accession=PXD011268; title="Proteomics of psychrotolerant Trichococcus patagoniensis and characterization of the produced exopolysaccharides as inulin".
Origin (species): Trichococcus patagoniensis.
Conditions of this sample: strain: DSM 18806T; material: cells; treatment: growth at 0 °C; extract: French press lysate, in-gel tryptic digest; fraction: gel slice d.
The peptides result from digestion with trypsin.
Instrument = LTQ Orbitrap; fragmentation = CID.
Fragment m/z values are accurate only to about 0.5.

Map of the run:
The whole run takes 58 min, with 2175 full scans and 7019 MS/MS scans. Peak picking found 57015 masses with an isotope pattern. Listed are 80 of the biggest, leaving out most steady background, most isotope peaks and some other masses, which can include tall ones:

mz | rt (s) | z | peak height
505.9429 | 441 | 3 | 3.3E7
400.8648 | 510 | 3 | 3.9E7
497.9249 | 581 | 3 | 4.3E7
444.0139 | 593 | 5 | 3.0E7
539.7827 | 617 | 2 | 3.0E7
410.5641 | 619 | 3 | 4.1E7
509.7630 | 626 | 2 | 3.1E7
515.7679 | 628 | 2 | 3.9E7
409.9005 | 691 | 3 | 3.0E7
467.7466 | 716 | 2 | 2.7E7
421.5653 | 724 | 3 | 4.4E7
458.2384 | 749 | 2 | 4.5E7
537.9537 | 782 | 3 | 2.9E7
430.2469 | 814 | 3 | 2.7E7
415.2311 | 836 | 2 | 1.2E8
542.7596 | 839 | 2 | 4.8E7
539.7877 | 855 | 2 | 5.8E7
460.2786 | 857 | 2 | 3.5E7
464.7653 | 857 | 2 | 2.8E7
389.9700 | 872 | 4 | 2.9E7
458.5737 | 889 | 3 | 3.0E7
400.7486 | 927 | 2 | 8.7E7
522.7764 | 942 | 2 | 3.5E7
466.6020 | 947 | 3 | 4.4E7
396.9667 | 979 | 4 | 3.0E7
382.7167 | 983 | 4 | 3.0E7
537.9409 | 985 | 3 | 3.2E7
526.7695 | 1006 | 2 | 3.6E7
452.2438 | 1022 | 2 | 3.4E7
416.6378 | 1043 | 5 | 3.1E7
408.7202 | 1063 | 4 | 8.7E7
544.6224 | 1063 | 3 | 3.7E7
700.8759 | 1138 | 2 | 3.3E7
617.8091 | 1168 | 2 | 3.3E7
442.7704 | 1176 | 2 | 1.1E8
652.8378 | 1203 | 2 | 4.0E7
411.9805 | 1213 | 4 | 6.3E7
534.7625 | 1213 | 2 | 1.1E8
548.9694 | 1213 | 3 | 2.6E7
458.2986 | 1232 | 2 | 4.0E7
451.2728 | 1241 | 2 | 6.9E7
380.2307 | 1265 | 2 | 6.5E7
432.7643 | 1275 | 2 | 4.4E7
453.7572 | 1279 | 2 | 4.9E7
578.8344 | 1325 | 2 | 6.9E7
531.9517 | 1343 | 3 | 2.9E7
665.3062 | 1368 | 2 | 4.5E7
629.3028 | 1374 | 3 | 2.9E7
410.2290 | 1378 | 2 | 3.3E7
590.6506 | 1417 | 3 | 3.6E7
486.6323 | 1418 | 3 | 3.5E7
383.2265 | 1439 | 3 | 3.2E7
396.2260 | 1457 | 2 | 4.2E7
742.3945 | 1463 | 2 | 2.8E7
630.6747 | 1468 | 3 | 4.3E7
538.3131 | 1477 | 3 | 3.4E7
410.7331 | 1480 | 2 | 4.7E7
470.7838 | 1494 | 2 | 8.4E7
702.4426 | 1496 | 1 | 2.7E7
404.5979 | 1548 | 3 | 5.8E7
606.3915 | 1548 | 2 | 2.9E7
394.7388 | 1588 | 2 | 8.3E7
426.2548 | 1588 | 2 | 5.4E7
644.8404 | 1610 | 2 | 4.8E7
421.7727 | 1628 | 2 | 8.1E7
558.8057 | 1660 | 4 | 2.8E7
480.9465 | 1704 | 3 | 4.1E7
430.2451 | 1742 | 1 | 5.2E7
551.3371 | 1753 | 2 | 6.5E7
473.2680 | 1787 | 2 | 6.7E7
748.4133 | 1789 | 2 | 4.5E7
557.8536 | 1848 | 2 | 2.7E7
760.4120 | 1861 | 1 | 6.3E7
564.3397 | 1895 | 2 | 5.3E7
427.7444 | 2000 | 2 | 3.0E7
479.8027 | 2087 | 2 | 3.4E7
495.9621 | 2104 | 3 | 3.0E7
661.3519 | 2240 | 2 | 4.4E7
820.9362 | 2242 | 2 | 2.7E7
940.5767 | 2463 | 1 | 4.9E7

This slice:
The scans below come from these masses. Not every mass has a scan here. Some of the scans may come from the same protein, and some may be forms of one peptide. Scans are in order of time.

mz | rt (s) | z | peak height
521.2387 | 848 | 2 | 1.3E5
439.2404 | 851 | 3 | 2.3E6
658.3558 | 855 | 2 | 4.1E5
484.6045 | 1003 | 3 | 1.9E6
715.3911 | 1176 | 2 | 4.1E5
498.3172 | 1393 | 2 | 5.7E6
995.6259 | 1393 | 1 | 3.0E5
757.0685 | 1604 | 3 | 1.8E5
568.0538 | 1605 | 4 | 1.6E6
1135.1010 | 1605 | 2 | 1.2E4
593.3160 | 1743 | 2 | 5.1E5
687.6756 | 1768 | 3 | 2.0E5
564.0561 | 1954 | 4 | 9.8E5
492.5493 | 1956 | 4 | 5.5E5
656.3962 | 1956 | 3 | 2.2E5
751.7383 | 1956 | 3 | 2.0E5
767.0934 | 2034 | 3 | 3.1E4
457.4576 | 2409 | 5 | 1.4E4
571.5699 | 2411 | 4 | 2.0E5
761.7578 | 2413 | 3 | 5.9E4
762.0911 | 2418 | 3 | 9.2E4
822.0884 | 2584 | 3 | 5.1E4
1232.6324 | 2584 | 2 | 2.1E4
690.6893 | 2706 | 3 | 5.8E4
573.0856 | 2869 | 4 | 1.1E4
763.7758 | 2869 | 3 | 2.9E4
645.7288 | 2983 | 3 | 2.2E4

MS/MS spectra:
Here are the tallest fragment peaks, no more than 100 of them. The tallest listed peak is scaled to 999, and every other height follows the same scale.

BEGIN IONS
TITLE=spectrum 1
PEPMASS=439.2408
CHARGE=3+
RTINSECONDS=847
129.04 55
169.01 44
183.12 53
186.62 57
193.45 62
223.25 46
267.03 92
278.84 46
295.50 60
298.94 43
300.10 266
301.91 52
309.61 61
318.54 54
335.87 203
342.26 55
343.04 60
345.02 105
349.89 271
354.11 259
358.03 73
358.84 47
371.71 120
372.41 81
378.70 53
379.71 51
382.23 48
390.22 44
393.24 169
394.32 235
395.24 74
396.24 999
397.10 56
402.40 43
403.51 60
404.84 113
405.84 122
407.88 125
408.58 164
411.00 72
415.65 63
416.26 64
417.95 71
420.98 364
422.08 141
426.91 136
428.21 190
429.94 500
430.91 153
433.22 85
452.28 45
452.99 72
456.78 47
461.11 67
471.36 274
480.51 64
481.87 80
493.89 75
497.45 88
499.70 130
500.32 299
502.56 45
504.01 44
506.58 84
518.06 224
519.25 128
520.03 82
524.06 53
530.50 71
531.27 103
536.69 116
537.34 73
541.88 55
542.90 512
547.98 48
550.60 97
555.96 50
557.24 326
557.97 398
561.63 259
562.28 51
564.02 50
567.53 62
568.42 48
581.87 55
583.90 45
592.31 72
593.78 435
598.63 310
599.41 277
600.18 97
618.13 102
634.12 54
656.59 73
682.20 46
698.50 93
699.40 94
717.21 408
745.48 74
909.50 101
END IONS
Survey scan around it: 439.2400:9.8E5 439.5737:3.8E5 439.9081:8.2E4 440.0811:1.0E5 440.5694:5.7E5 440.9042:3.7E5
Proposed sequence: KMEAASVVQQPK (confidence 90%)
Interpreted peaks:
m/z 349.89: y6^2
m/z 372.41: y3
m/z 393.24: y7^2
m/z 500.32: y4
m/z 531.27: b5
m/z 536.69: b10^2
m/z 618.13: b6
m/z 698.50: y6
m/z 699.40: b7-H2O
m/z 717.21: b7

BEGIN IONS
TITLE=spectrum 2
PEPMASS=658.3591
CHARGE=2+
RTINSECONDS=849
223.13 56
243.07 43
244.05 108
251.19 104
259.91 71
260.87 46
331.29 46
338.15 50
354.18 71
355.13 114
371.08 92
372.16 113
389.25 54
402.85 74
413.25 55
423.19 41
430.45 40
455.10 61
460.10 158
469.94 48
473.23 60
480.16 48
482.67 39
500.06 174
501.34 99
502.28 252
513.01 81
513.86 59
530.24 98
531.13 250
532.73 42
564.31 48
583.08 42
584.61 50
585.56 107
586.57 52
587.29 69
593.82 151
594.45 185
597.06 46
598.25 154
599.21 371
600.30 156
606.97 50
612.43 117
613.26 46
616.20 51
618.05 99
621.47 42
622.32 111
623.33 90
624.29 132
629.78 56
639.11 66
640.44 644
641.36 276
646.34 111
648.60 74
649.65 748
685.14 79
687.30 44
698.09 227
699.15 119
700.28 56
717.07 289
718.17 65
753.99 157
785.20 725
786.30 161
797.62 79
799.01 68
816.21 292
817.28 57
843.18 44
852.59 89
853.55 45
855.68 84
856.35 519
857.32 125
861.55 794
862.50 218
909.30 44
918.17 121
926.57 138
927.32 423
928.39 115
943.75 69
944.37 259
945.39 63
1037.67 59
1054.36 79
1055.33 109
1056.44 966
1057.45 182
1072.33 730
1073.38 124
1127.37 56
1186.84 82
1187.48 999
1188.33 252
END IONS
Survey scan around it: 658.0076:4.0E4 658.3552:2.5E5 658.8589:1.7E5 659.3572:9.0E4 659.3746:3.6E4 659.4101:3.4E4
Same neutral mass as scan 1, in a different charge state and at about the same time. Recurring here: scan 1's b5, b6, b7, y3 and y4.
Proposed sequence: KMEAASVVQQPK (confidence 99%)
Interpreted peaks:
m/z 243.07: b2-NH3
m/z 244.05: y2
m/z 259.91: b2
m/z 371.08: b3-H2O
m/z 372.16: y3
m/z 460.10: b4
m/z 500.06: y4
m/z 513.01: b5-H2O
m/z 531.13: b5
m/z 594.45: y11^2
m/z 599.21: y5
m/z 600.30: y5+i
m/z 618.05: b6
m/z 649.65: parent-H2O^2
m/z 717.07: b7
m/z 718.17: b7+i
m/z 785.20: y7
m/z 786.30: y7+i
m/z 816.21: b8
m/z 817.28: b8+i
m/z 856.35: y8
m/z 857.32: y8+i
m/z 909.30: y9-H2O
m/z 927.32: y9
m/z 928.39: y9+i
m/z 944.37: b9
m/z 945.39: b9+i
m/z 1054.36: b10-H2O
m/z 1055.33: b10-NH3
m/z 1056.44: y10
m/z 1057.45: y10+i
m/z 1072.33: b10
m/z 1073.38: b10+i
m/z 1187.48: y11
m/z 1188.33: y11+i

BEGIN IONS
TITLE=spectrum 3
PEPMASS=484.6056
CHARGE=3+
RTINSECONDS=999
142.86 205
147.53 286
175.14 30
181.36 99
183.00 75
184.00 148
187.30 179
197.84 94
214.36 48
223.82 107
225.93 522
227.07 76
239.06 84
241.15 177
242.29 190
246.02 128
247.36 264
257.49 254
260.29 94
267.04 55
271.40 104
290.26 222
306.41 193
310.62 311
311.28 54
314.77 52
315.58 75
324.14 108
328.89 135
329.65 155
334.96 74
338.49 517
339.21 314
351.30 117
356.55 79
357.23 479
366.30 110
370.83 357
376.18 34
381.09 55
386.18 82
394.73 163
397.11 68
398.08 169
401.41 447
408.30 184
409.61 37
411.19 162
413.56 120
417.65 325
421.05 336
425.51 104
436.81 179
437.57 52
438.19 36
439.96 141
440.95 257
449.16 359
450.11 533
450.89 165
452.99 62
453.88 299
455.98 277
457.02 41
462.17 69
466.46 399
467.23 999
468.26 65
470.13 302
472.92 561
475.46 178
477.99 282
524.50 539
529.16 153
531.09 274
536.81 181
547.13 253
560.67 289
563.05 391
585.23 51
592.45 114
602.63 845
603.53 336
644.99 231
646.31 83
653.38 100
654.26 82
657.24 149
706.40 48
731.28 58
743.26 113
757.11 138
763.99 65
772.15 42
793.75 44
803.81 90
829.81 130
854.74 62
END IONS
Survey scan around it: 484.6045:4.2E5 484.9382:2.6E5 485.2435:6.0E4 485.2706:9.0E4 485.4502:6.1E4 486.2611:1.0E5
Proposed sequence: unknown

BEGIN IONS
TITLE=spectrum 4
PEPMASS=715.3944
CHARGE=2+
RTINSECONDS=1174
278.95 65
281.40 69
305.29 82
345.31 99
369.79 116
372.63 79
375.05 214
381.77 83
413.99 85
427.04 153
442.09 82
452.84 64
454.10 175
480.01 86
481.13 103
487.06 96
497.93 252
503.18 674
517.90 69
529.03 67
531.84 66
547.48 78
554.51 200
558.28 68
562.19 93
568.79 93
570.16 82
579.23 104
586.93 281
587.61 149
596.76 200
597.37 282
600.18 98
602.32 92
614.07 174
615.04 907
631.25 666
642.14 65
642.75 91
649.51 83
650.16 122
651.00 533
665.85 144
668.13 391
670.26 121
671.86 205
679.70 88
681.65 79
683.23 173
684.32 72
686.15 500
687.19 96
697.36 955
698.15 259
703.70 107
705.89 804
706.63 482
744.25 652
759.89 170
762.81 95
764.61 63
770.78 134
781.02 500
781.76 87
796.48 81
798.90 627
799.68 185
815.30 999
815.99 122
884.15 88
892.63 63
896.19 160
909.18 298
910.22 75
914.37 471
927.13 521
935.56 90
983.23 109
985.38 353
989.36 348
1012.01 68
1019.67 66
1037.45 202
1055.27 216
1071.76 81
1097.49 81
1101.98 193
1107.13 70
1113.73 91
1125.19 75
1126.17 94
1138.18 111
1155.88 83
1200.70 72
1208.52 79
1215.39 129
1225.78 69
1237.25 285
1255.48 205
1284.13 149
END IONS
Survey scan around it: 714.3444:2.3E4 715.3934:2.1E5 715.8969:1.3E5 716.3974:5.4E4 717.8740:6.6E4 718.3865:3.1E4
Proposed sequence: AGTSQAVALQQTVR (confidence 99%)
Interpreted peaks:
m/z 375.05: y3
m/z 427.04: b5-H2O
m/z 503.18: y4
m/z 615.04: b7
m/z 631.25: y5
m/z 642.14: y12-H2O^2
m/z 668.13: b8-H2O
m/z 679.70: y13^2
m/z 686.15: b8
m/z 687.19: b8+i
m/z 705.89: parent-H2O^2
m/z 744.25: y6
m/z 815.30: y7
m/z 914.37: y8
m/z 985.38: y9
m/z 1037.45: b11-H2O
m/z 1255.48: b13

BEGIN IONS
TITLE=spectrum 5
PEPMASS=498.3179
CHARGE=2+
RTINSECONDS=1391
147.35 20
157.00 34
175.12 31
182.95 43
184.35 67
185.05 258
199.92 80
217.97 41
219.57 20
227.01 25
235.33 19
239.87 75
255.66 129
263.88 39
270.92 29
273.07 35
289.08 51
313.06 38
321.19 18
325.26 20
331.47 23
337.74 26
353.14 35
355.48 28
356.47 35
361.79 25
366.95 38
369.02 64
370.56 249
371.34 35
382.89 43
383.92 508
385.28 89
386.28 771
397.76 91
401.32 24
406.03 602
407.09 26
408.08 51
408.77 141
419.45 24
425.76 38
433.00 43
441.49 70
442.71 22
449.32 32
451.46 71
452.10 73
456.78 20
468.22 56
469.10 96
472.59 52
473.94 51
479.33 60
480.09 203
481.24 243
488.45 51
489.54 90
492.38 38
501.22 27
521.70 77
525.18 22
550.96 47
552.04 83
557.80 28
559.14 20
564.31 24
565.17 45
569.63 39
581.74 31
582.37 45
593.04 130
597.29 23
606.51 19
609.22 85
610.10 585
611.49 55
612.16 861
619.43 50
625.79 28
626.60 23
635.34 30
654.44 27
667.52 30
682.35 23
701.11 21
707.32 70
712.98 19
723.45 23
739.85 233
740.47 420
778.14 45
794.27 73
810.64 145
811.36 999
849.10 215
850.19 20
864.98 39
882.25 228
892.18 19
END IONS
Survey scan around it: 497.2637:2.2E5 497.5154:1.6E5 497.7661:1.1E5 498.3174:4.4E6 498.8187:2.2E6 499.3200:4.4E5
Proposed sequence: IAAQILPAAK (confidence 99%)
Interpreted peaks:
m/z 157.00: a2
m/z 185.05: b2
m/z 199.92: y2-H2O
m/z 217.97: y2
m/z 289.08: y3
m/z 366.95: b4-NH3
m/z 369.02: y4-NH3
m/z 370.56: y7^2
m/z 383.92: b4
m/z 386.28: y4
m/z 406.03: y8^2
m/z 469.10: a5
m/z 480.09: b5-NH3
m/z 593.04: b6-NH3
m/z 610.10: b6
m/z 612.16: y6
m/z 707.32: b7
m/z 740.47: y7
m/z 778.14: b8
m/z 794.27: y8-NH3
m/z 811.36: y8
m/z 849.10: b9
m/z 850.19: b9+i
m/z 882.25: y9

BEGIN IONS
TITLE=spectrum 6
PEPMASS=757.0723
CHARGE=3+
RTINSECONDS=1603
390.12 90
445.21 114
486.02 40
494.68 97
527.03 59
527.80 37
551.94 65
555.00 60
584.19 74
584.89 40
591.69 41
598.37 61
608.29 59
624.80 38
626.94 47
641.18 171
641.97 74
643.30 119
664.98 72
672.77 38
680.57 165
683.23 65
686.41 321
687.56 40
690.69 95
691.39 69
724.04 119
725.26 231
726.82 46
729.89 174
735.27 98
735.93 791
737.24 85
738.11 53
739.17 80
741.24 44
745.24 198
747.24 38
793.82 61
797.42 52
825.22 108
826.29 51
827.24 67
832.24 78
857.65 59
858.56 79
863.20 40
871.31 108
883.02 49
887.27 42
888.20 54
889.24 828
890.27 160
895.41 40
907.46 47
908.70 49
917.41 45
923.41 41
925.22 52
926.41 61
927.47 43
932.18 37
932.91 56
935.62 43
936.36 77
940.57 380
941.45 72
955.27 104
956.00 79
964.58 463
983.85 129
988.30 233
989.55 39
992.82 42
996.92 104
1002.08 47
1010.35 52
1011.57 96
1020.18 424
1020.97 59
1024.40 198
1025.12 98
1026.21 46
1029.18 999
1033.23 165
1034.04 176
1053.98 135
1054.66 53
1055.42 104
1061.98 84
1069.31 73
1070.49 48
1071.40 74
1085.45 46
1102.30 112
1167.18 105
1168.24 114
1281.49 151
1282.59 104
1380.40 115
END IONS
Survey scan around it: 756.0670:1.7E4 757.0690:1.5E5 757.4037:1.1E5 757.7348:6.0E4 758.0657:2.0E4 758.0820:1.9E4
Proposed sequence: VIEGGVKIEELNVGSM[+15.9949]AHSVGK (confidence 99%)
Interpreted peaks:
m/z 390.12: y4
m/z 445.21: y9^2
m/z 494.68: y10^2
m/z 584.19: b11^2
m/z 608.29: y12^2
m/z 641.18: b12^2
m/z 643.30: y19^3
m/z 672.77: y13^2
m/z 683.23: b7
m/z 686.41: y20^3
m/z 690.69: b13^2
m/z 724.04: y21^3
m/z 737.24: y14^2
m/z 745.24: y7
m/z 793.82: y15^2
m/z 832.24: y8
m/z 889.24: y9
m/z 890.27: y9+i
m/z 940.57: b18^2
m/z 964.58: y19^2
m/z 983.85: b19^2
m/z 988.30: y10
m/z 1024.40: b20-H2O^2
m/z 1029.18: y20^2
m/z 1061.98: b21^2
m/z 1102.30: y11
m/z 1281.49: b12
m/z 1282.59: b12+i

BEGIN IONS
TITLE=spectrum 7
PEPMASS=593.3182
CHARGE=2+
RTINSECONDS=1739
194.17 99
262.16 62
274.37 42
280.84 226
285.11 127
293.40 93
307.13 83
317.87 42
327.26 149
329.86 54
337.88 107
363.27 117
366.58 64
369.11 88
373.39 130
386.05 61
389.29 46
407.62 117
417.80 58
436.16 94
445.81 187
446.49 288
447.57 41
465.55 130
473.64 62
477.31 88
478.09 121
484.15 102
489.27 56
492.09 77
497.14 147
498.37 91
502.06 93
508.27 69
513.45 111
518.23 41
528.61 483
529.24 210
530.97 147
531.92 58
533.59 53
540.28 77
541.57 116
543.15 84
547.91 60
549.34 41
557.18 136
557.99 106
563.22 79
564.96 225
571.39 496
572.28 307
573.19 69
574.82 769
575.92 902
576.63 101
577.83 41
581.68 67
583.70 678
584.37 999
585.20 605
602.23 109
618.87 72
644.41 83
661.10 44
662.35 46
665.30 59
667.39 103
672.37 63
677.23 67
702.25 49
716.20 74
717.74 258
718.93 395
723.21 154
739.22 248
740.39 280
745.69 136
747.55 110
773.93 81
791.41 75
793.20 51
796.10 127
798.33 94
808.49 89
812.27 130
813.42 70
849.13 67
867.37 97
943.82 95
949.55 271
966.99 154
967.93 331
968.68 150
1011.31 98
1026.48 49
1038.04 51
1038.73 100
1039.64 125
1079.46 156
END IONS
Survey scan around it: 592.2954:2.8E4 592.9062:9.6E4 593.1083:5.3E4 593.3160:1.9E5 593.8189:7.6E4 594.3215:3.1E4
Proposed sequence: no confident match

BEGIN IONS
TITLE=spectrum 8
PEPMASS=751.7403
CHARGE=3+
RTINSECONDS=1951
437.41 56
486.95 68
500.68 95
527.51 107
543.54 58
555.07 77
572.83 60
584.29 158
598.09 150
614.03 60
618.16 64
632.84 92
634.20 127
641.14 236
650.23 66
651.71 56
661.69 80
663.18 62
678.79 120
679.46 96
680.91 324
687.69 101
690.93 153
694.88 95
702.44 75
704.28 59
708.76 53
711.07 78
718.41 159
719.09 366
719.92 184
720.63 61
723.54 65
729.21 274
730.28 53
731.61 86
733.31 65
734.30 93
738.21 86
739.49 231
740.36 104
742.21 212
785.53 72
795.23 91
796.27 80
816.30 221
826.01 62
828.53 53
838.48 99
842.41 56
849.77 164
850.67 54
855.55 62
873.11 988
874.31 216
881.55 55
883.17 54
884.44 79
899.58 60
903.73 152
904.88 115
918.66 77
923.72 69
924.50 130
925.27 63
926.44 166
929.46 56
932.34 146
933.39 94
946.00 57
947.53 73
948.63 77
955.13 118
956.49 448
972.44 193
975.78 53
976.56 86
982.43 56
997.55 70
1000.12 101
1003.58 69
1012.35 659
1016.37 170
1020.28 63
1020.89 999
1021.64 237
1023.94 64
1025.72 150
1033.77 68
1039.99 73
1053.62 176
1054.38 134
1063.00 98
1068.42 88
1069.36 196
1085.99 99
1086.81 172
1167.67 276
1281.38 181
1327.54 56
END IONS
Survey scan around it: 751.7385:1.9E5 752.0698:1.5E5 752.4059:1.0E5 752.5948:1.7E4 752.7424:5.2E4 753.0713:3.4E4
Against scan 6, the neutral mass is about 16.00 Da lighter. Recurring here: that scan's b11^2, b12^2 and b13^2. Shifted by that mass, divided by the ion's charge: scan 6's b18^2 to 932.34, y7 to 729.21, y8 to 816.30, y9 to 873.11, y10 to 972.44.
Proposed sequence: VIEGGVKIEELNVGSMAHSVGK (confidence 99%)
Interpreted peaks:
m/z 584.29: b11^2
m/z 598.09: y6
m/z 641.14: b12^2
m/z 680.91: y20^3
m/z 690.93: b13^2
m/z 719.09: b14^2 or y21^3
m/z 729.21: y7
m/z 730.28: y7+i
m/z 816.30: y8
m/z 828.53: b16^2
m/z 849.77: y16^2
m/z 873.11: y9
m/z 874.31: y9+i
m/z 899.58: y17^2
m/z 932.34: b18^2
m/z 956.49: y19^2
m/z 972.44: y10
m/z 1020.89: y20^2
m/z 1025.72: b20^2
m/z 1167.67: b11

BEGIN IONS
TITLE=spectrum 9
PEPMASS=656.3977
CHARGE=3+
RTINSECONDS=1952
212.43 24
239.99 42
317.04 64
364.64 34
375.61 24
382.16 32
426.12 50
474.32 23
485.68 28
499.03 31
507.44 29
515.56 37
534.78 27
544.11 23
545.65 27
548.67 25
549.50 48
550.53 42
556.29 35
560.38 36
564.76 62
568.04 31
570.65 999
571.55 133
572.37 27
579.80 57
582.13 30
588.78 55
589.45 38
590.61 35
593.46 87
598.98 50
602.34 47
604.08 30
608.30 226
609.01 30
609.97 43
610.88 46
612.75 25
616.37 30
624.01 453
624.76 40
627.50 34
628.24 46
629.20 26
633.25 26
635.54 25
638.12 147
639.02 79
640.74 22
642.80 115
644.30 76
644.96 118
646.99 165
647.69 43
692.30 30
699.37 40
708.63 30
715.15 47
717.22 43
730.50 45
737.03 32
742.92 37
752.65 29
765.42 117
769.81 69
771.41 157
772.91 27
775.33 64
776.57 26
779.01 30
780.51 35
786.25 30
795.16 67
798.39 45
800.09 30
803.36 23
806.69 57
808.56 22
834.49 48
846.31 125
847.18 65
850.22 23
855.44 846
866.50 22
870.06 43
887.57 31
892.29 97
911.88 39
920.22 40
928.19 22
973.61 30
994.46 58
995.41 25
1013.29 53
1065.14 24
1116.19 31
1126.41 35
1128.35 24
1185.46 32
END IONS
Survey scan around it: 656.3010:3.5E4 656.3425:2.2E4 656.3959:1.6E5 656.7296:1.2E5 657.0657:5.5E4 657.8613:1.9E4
Proposed sequence: GSLPAGTVVGDGKIKLSLVR (confidence 99%)
Interpreted peaks:
m/z 474.32: y4
m/z 570.65: b13^2
m/z 593.46: y11^2
m/z 642.80: y12^2
m/z 765.42: b9-NH3
m/z 771.41: y15^2
m/z 855.44: y17^2

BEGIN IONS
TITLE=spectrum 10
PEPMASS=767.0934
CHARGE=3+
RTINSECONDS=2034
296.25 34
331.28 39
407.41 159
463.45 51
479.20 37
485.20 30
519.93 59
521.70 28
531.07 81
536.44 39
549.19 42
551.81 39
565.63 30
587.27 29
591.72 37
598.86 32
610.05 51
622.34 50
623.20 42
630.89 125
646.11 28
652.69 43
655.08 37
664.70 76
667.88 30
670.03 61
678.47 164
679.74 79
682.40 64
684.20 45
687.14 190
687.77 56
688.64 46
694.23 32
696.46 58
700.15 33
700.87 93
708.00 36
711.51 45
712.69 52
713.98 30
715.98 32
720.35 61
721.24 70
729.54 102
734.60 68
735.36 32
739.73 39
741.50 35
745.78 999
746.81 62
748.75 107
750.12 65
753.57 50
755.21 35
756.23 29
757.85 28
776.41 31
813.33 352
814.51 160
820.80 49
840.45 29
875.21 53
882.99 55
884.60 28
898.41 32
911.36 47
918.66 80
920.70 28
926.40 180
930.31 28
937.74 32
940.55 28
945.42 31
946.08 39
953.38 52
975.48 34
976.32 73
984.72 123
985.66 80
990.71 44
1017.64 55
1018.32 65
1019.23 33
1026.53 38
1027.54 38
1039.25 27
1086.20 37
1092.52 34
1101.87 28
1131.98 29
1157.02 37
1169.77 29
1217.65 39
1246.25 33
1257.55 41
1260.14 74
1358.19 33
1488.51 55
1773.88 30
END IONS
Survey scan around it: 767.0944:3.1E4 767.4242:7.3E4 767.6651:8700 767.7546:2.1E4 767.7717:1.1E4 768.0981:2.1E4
Proposed sequence: LSM[+15.9949]DSAQKIAAQILPAAKDGVR (confidence 99%)
Interpreted peaks:
m/z 407.41: y8^2
m/z 531.07: b10^2
m/z 630.89: b12^2
m/z 678.47: b13-H2O^2
m/z 687.14: b13^2
m/z 700.87: y20^3
m/z 729.54: y21^3
m/z 813.33: y8
m/z 814.51: y8+i
m/z 926.40: y9
m/z 984.72: b19^2

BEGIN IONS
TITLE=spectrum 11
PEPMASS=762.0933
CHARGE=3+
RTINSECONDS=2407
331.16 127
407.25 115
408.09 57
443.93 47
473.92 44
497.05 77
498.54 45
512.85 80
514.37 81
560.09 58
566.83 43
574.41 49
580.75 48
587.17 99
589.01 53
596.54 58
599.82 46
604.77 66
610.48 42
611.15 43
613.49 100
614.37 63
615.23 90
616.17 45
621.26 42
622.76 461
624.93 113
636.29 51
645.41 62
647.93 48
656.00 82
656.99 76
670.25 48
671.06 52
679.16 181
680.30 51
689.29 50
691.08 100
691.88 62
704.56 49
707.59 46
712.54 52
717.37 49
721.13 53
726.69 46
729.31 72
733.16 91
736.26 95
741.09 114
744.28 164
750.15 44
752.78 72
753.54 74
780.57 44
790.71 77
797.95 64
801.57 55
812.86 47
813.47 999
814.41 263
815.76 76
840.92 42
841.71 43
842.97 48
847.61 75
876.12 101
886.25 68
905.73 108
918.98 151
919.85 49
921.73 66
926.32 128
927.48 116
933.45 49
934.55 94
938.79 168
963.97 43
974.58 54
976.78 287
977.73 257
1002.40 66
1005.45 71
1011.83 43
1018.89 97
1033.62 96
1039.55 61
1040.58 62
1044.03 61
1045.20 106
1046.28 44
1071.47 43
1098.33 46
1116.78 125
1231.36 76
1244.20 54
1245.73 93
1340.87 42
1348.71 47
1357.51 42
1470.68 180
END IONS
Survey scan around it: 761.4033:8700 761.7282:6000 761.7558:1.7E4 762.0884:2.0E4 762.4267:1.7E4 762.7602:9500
Proposed sequence: LSMDSAQKIAAQILPAAKDGVR isolated at M+1 (confidence 98%)
Interpreted peaks:
m/z 331.16: y3
m/z 407.25: y8^2
m/z 587.17: b6-H2O
m/z 622.76: b12^2
m/z 679.16: b13^2
m/z 733.16: b7
m/z 736.26: b14^2
m/z 813.47: y8
m/z 814.41: y8+i
m/z 918.98: y18^2
m/z 926.32: y9
m/z 976.78: y19^2 or b19^2
m/z 1005.45: b20^2
m/z 1039.55: y10
m/z 1357.51: b13
m/z 1470.68: b14

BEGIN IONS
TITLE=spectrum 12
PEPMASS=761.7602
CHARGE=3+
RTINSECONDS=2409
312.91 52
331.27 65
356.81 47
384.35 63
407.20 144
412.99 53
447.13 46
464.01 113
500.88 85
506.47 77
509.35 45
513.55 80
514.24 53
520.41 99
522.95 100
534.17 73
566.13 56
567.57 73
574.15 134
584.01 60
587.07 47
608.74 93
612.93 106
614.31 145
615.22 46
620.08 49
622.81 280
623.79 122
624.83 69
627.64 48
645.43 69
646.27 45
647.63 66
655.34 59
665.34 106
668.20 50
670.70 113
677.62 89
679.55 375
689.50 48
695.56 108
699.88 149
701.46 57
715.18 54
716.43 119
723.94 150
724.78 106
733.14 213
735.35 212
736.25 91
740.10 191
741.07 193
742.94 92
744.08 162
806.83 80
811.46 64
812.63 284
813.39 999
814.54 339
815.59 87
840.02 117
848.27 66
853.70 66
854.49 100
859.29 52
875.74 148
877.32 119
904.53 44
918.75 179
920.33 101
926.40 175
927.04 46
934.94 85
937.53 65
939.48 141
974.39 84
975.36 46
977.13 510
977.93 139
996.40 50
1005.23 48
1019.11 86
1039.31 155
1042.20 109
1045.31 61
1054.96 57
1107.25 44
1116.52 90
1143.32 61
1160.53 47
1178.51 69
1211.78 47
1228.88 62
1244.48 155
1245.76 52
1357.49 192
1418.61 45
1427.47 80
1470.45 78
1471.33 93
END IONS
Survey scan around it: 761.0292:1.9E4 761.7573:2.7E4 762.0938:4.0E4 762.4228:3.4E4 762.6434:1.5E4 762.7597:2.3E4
Against scan 10, the neutral mass is about 16.00 Da lighter. Shared peaks include that scan's y8, y8^2 and y9. Moved by the same mass, divided by the ion's charge: that scan's b12^2 to 622.81, b13^2 to 679.55, b19^2 to 977.13, y21^3 to 723.94.
Proposed sequence: LSMDSAQKIAAQILPAAKDGVR (confidence 99%)
Interpreted peaks:
m/z 407.20: y8^2
m/z 447.13: b4
m/z 520.41: y10^2
m/z 534.17: b5
m/z 574.15: y5
m/z 587.07: b6-H2O
m/z 622.81: b12^2
m/z 655.34: y13^2
m/z 679.55: b13^2
m/z 715.18: b7-H2O
m/z 723.94: y21^3
m/z 733.14: b7
m/z 813.39: y8
m/z 814.54: y8+i
m/z 840.02: y16^2
m/z 875.74: y17^2
m/z 926.40: y9
m/z 974.39: b9
m/z 975.36: b9+i
m/z 977.13: b19^2
m/z 996.40: b20-H2O^2
m/z 1042.20: y20^2
m/z 1045.31: b10
m/z 1054.96: b21^2
m/z 1116.52: b11
m/z 1244.48: b12
m/z 1357.49: b13

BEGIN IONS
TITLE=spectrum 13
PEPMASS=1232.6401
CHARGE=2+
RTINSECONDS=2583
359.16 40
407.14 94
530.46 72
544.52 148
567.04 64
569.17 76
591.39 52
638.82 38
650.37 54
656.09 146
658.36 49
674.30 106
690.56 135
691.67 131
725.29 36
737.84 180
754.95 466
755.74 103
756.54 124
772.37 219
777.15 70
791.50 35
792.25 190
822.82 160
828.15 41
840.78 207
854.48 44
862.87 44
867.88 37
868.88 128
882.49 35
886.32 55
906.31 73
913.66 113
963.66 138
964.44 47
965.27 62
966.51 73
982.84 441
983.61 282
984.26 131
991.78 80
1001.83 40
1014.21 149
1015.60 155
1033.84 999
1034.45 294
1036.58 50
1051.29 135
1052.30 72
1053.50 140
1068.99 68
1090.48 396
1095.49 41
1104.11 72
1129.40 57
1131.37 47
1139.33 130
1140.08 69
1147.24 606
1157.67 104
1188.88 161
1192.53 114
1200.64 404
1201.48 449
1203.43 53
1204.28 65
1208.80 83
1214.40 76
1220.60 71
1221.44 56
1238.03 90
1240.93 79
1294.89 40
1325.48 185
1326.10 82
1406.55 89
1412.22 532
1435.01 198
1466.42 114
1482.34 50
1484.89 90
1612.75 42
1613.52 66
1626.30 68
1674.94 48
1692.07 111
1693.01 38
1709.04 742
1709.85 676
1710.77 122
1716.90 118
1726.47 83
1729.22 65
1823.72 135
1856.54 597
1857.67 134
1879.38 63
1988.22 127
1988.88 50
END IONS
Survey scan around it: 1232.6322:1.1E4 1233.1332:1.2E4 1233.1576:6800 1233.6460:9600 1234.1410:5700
Proposed sequence: VANLPIM[+15.9949]PEASVPDEIWQVDPK (confidence 99%)
Interpreted peaks:
m/z 359.16: y3
m/z 754.95: b7
m/z 1014.21: y8
m/z 1033.84: y18^2
m/z 1090.48: y19^2
m/z 1129.40: y9
m/z 1139.33: b11
m/z 1147.24: y20^2
m/z 1325.48: y11
m/z 1412.22: y12
m/z 1466.42: y13-NH3
m/z 1856.54: y16
m/z 1857.67: y16+i
m/z 1988.88: b18-H2O

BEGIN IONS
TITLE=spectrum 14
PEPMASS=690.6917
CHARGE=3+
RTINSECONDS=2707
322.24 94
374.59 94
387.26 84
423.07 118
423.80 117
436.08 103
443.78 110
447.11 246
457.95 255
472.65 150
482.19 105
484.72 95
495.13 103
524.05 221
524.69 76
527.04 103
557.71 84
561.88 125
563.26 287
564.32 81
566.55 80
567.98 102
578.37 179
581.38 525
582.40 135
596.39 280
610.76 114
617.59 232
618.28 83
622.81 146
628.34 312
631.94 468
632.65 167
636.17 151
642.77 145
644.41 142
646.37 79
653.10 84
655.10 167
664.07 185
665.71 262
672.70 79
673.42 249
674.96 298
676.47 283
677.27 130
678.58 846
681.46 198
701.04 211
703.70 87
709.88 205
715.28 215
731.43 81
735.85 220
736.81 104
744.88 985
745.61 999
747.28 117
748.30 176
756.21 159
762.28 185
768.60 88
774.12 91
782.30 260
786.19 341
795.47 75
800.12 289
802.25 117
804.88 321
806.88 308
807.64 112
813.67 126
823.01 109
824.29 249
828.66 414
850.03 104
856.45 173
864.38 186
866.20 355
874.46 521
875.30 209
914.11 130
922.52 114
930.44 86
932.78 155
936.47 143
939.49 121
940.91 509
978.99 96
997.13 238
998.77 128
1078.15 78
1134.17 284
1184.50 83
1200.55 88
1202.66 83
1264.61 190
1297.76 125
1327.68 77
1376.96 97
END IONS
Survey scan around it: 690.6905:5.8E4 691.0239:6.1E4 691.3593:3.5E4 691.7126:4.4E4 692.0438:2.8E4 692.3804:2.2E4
Proposed sequence: ISRDELAAYDELIGTTFR (confidence 99%)
Interpreted peaks:
m/z 322.24: y2
m/z 423.07: y3
m/z 563.26: y5-H2O
m/z 564.32: y5-H2O+i
m/z 567.98: b10^2
m/z 581.38: y5
m/z 582.40: y5+i
m/z 632.65: b11^2
m/z 678.58: y12^2
m/z 745.61: b13^2
m/z 774.12: b14^2
m/z 800.12: y14^2
m/z 856.45: b8
m/z 866.20: b16-H2O^2
m/z 936.47: y8
m/z 978.99: y17^2

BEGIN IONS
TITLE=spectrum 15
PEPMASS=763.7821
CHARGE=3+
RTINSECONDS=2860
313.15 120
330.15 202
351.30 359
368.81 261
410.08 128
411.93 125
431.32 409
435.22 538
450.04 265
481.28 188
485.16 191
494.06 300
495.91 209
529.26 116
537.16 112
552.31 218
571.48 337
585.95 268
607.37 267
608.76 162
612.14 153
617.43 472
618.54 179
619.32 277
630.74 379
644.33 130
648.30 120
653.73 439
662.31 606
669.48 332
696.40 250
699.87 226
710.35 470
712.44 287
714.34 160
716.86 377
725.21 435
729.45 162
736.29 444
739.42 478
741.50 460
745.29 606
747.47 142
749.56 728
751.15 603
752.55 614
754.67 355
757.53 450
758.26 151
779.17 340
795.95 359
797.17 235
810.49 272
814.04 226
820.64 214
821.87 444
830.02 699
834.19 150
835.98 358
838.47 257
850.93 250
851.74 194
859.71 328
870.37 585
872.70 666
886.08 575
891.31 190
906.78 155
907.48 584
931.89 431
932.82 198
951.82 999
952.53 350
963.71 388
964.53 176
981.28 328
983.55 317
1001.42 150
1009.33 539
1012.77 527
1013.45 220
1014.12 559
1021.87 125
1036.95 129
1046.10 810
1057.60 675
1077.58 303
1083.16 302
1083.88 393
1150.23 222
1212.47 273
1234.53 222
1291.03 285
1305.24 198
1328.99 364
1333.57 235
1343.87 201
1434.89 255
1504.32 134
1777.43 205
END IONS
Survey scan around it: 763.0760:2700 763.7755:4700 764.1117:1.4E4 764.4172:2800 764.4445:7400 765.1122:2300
Proposed sequence: VVVAKPGAVMPSGLIIWPGELR (confidence 90%)
Interpreted peaks:
m/z 571.48: y5
m/z 612.14: y11-H2O^2
m/z 669.48: y12^2
m/z 710.35: b15^2
m/z 757.53: y6
m/z 870.37: y7
m/z 952.53: b10
m/z 983.55: y8
m/z 1046.10: y20^2

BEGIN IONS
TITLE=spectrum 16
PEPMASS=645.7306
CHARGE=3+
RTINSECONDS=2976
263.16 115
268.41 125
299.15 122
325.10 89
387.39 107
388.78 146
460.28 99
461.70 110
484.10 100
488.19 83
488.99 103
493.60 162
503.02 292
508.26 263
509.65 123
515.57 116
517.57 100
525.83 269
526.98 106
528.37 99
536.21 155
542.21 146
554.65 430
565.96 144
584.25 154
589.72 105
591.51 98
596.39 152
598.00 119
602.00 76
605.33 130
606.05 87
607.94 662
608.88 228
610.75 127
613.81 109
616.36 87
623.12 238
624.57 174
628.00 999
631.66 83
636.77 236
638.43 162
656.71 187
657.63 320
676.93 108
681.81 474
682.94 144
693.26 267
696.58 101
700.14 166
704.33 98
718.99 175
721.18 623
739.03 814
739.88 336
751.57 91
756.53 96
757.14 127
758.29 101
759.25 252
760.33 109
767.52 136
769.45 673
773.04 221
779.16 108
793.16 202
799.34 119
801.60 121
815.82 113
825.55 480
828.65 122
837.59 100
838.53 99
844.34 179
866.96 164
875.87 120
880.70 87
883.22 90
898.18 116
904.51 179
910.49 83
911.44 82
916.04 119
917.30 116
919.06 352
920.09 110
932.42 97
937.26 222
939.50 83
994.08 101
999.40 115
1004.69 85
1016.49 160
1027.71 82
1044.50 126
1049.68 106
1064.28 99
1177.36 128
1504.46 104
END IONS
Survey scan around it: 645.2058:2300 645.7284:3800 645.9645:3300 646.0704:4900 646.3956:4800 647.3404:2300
Proposed sequence: LANVPILPVVYQGPLTLK (confidence 99%)
Interpreted peaks:
m/z 509.65: y9^2
m/z 607.94: b6 or y11^2
m/z 628.00: y6
m/z 721.18: b7 or y13^2
m/z 739.03: y7-NH3
m/z 739.88: y7-NH3+i
m/z 769.45: y14^2
m/z 875.87: y16^2
m/z 917.30: b9
m/z 919.06: y8
m/z 920.09: y8+i

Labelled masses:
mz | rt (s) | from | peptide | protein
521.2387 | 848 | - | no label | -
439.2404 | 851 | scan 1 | KMEAASVVQQPK | PTS system mannose-specific EIIAB component (A0A2T5IL11)
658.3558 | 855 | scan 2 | KMEAASVVQQPK | PTS system mannose-specific EIIAB component (A0A2T5IL11)
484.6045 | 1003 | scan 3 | no label | -
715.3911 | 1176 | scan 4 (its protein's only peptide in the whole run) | AGTSQAVALQQTVR | Uncharacterized protein (A0A2T5IAD2) (rests on one peptide)
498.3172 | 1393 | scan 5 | IAAQILPAAK | PTS system mannose-specific EIIAB component (A0A2T5IL11)
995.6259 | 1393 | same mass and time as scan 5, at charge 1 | IAAQILPAAK | PTS system mannose-specific EIIAB component (A0A2T5IL11)
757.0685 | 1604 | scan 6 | VIEGGVKIEELNVGSM[+15.9949]AHSVGK | PTS system mannose-specific EIIAB component (A0A2T5IL11)
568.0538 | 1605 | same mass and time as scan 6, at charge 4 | VIEGGVKIEELNVGSM[+15.9949]AHSVGK | PTS system mannose-specific EIIAB component (A0A2T5IL11)
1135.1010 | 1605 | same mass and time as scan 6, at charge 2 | VIEGGVKIEELNVGSM[+15.9949]AHSVGK | PTS system mannose-specific EIIAB component (A0A2T5IL11)
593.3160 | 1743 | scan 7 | no label | -
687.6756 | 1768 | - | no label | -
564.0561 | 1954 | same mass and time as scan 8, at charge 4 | VIEGGVKIEELNVGSMAHSVGK | PTS system mannose-specific EIIAB component (A0A2T5IL11)
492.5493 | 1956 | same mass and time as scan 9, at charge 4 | GSLPAGTVVGDGKIKLSLVR | PTS system mannose-specific EIIAB component (A0A2T5IL11)
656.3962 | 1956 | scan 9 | GSLPAGTVVGDGKIKLSLVR | PTS system mannose-specific EIIAB component (A0A2T5IL11)
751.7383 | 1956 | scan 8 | VIEGGVKIEELNVGSMAHSVGK | PTS system mannose-specific EIIAB component (A0A2T5IL11)
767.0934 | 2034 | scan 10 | LSM[+15.9949]DSAQKIAAQILPAAKDGVR | PTS system mannose-specific EIIAB component (A0A2T5IL11)
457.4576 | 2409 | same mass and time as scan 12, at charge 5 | LSMDSAQKIAAQILPAAKDGVR | PTS system mannose-specific EIIAB component (A0A2T5IL11)
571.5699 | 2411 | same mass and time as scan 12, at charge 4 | LSMDSAQKIAAQILPAAKDGVR | PTS system mannose-specific EIIAB component (A0A2T5IL11)
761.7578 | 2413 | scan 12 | LSMDSAQKIAAQILPAAKDGVR | PTS system mannose-specific EIIAB component (A0A2T5IL11)
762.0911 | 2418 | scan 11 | LSMDSAQKIAAQILPAAKDGVR isolated at M+1 | PTS system mannose-specific EIIAB component (A0A2T5IL11)
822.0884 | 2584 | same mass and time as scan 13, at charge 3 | VANLPIM[+15.9949]PEASVPDEIWQVDPK | Putative pyruvate, phosphate dikinase regulatory protein (A0A2T5IKC6)
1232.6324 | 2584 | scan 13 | VANLPIM[+15.9949]PEASVPDEIWQVDPK | Putative pyruvate, phosphate dikinase regulatory protein (A0A2T5IKC6)
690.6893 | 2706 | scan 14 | ISRDELAAYDELIGTTFR | 1-acyl-sn-glycerol-3-phosphate acyltransferase (A0A2T5IKB8)
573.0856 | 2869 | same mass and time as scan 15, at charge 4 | VVVAKPGAVMPSGLIIWPGELR | tRNA-binding protein (A0A2T5IQW1)
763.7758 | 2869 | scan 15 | VVVAKPGAVMPSGLIIWPGELR | tRNA-binding protein (A0A2T5IQW1)
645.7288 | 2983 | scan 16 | LANVPILPVVYQGPLTLK | 1-acyl-sn-glycerol-3-phosphate acyltransferase (A0A2T5IKB8)

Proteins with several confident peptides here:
- Scans 1, 2, 5, 6, 8, 9, 10, 11 and 12: 5 peptides of PTS system mannose-specific EIIAB component (C8U37_10881, A0A2T5IL11). These scans cover residues 106-127, 137-168 and 253-274 of its 328 residues.
- Scans 14 and 16: 2 peptides of 1-acyl-sn-glycerol-3-phosphate acyltransferase (C8U37_10917, A0A2T5IKB8). These scans cover residues 132-149 and 173-190 of its 205 residues.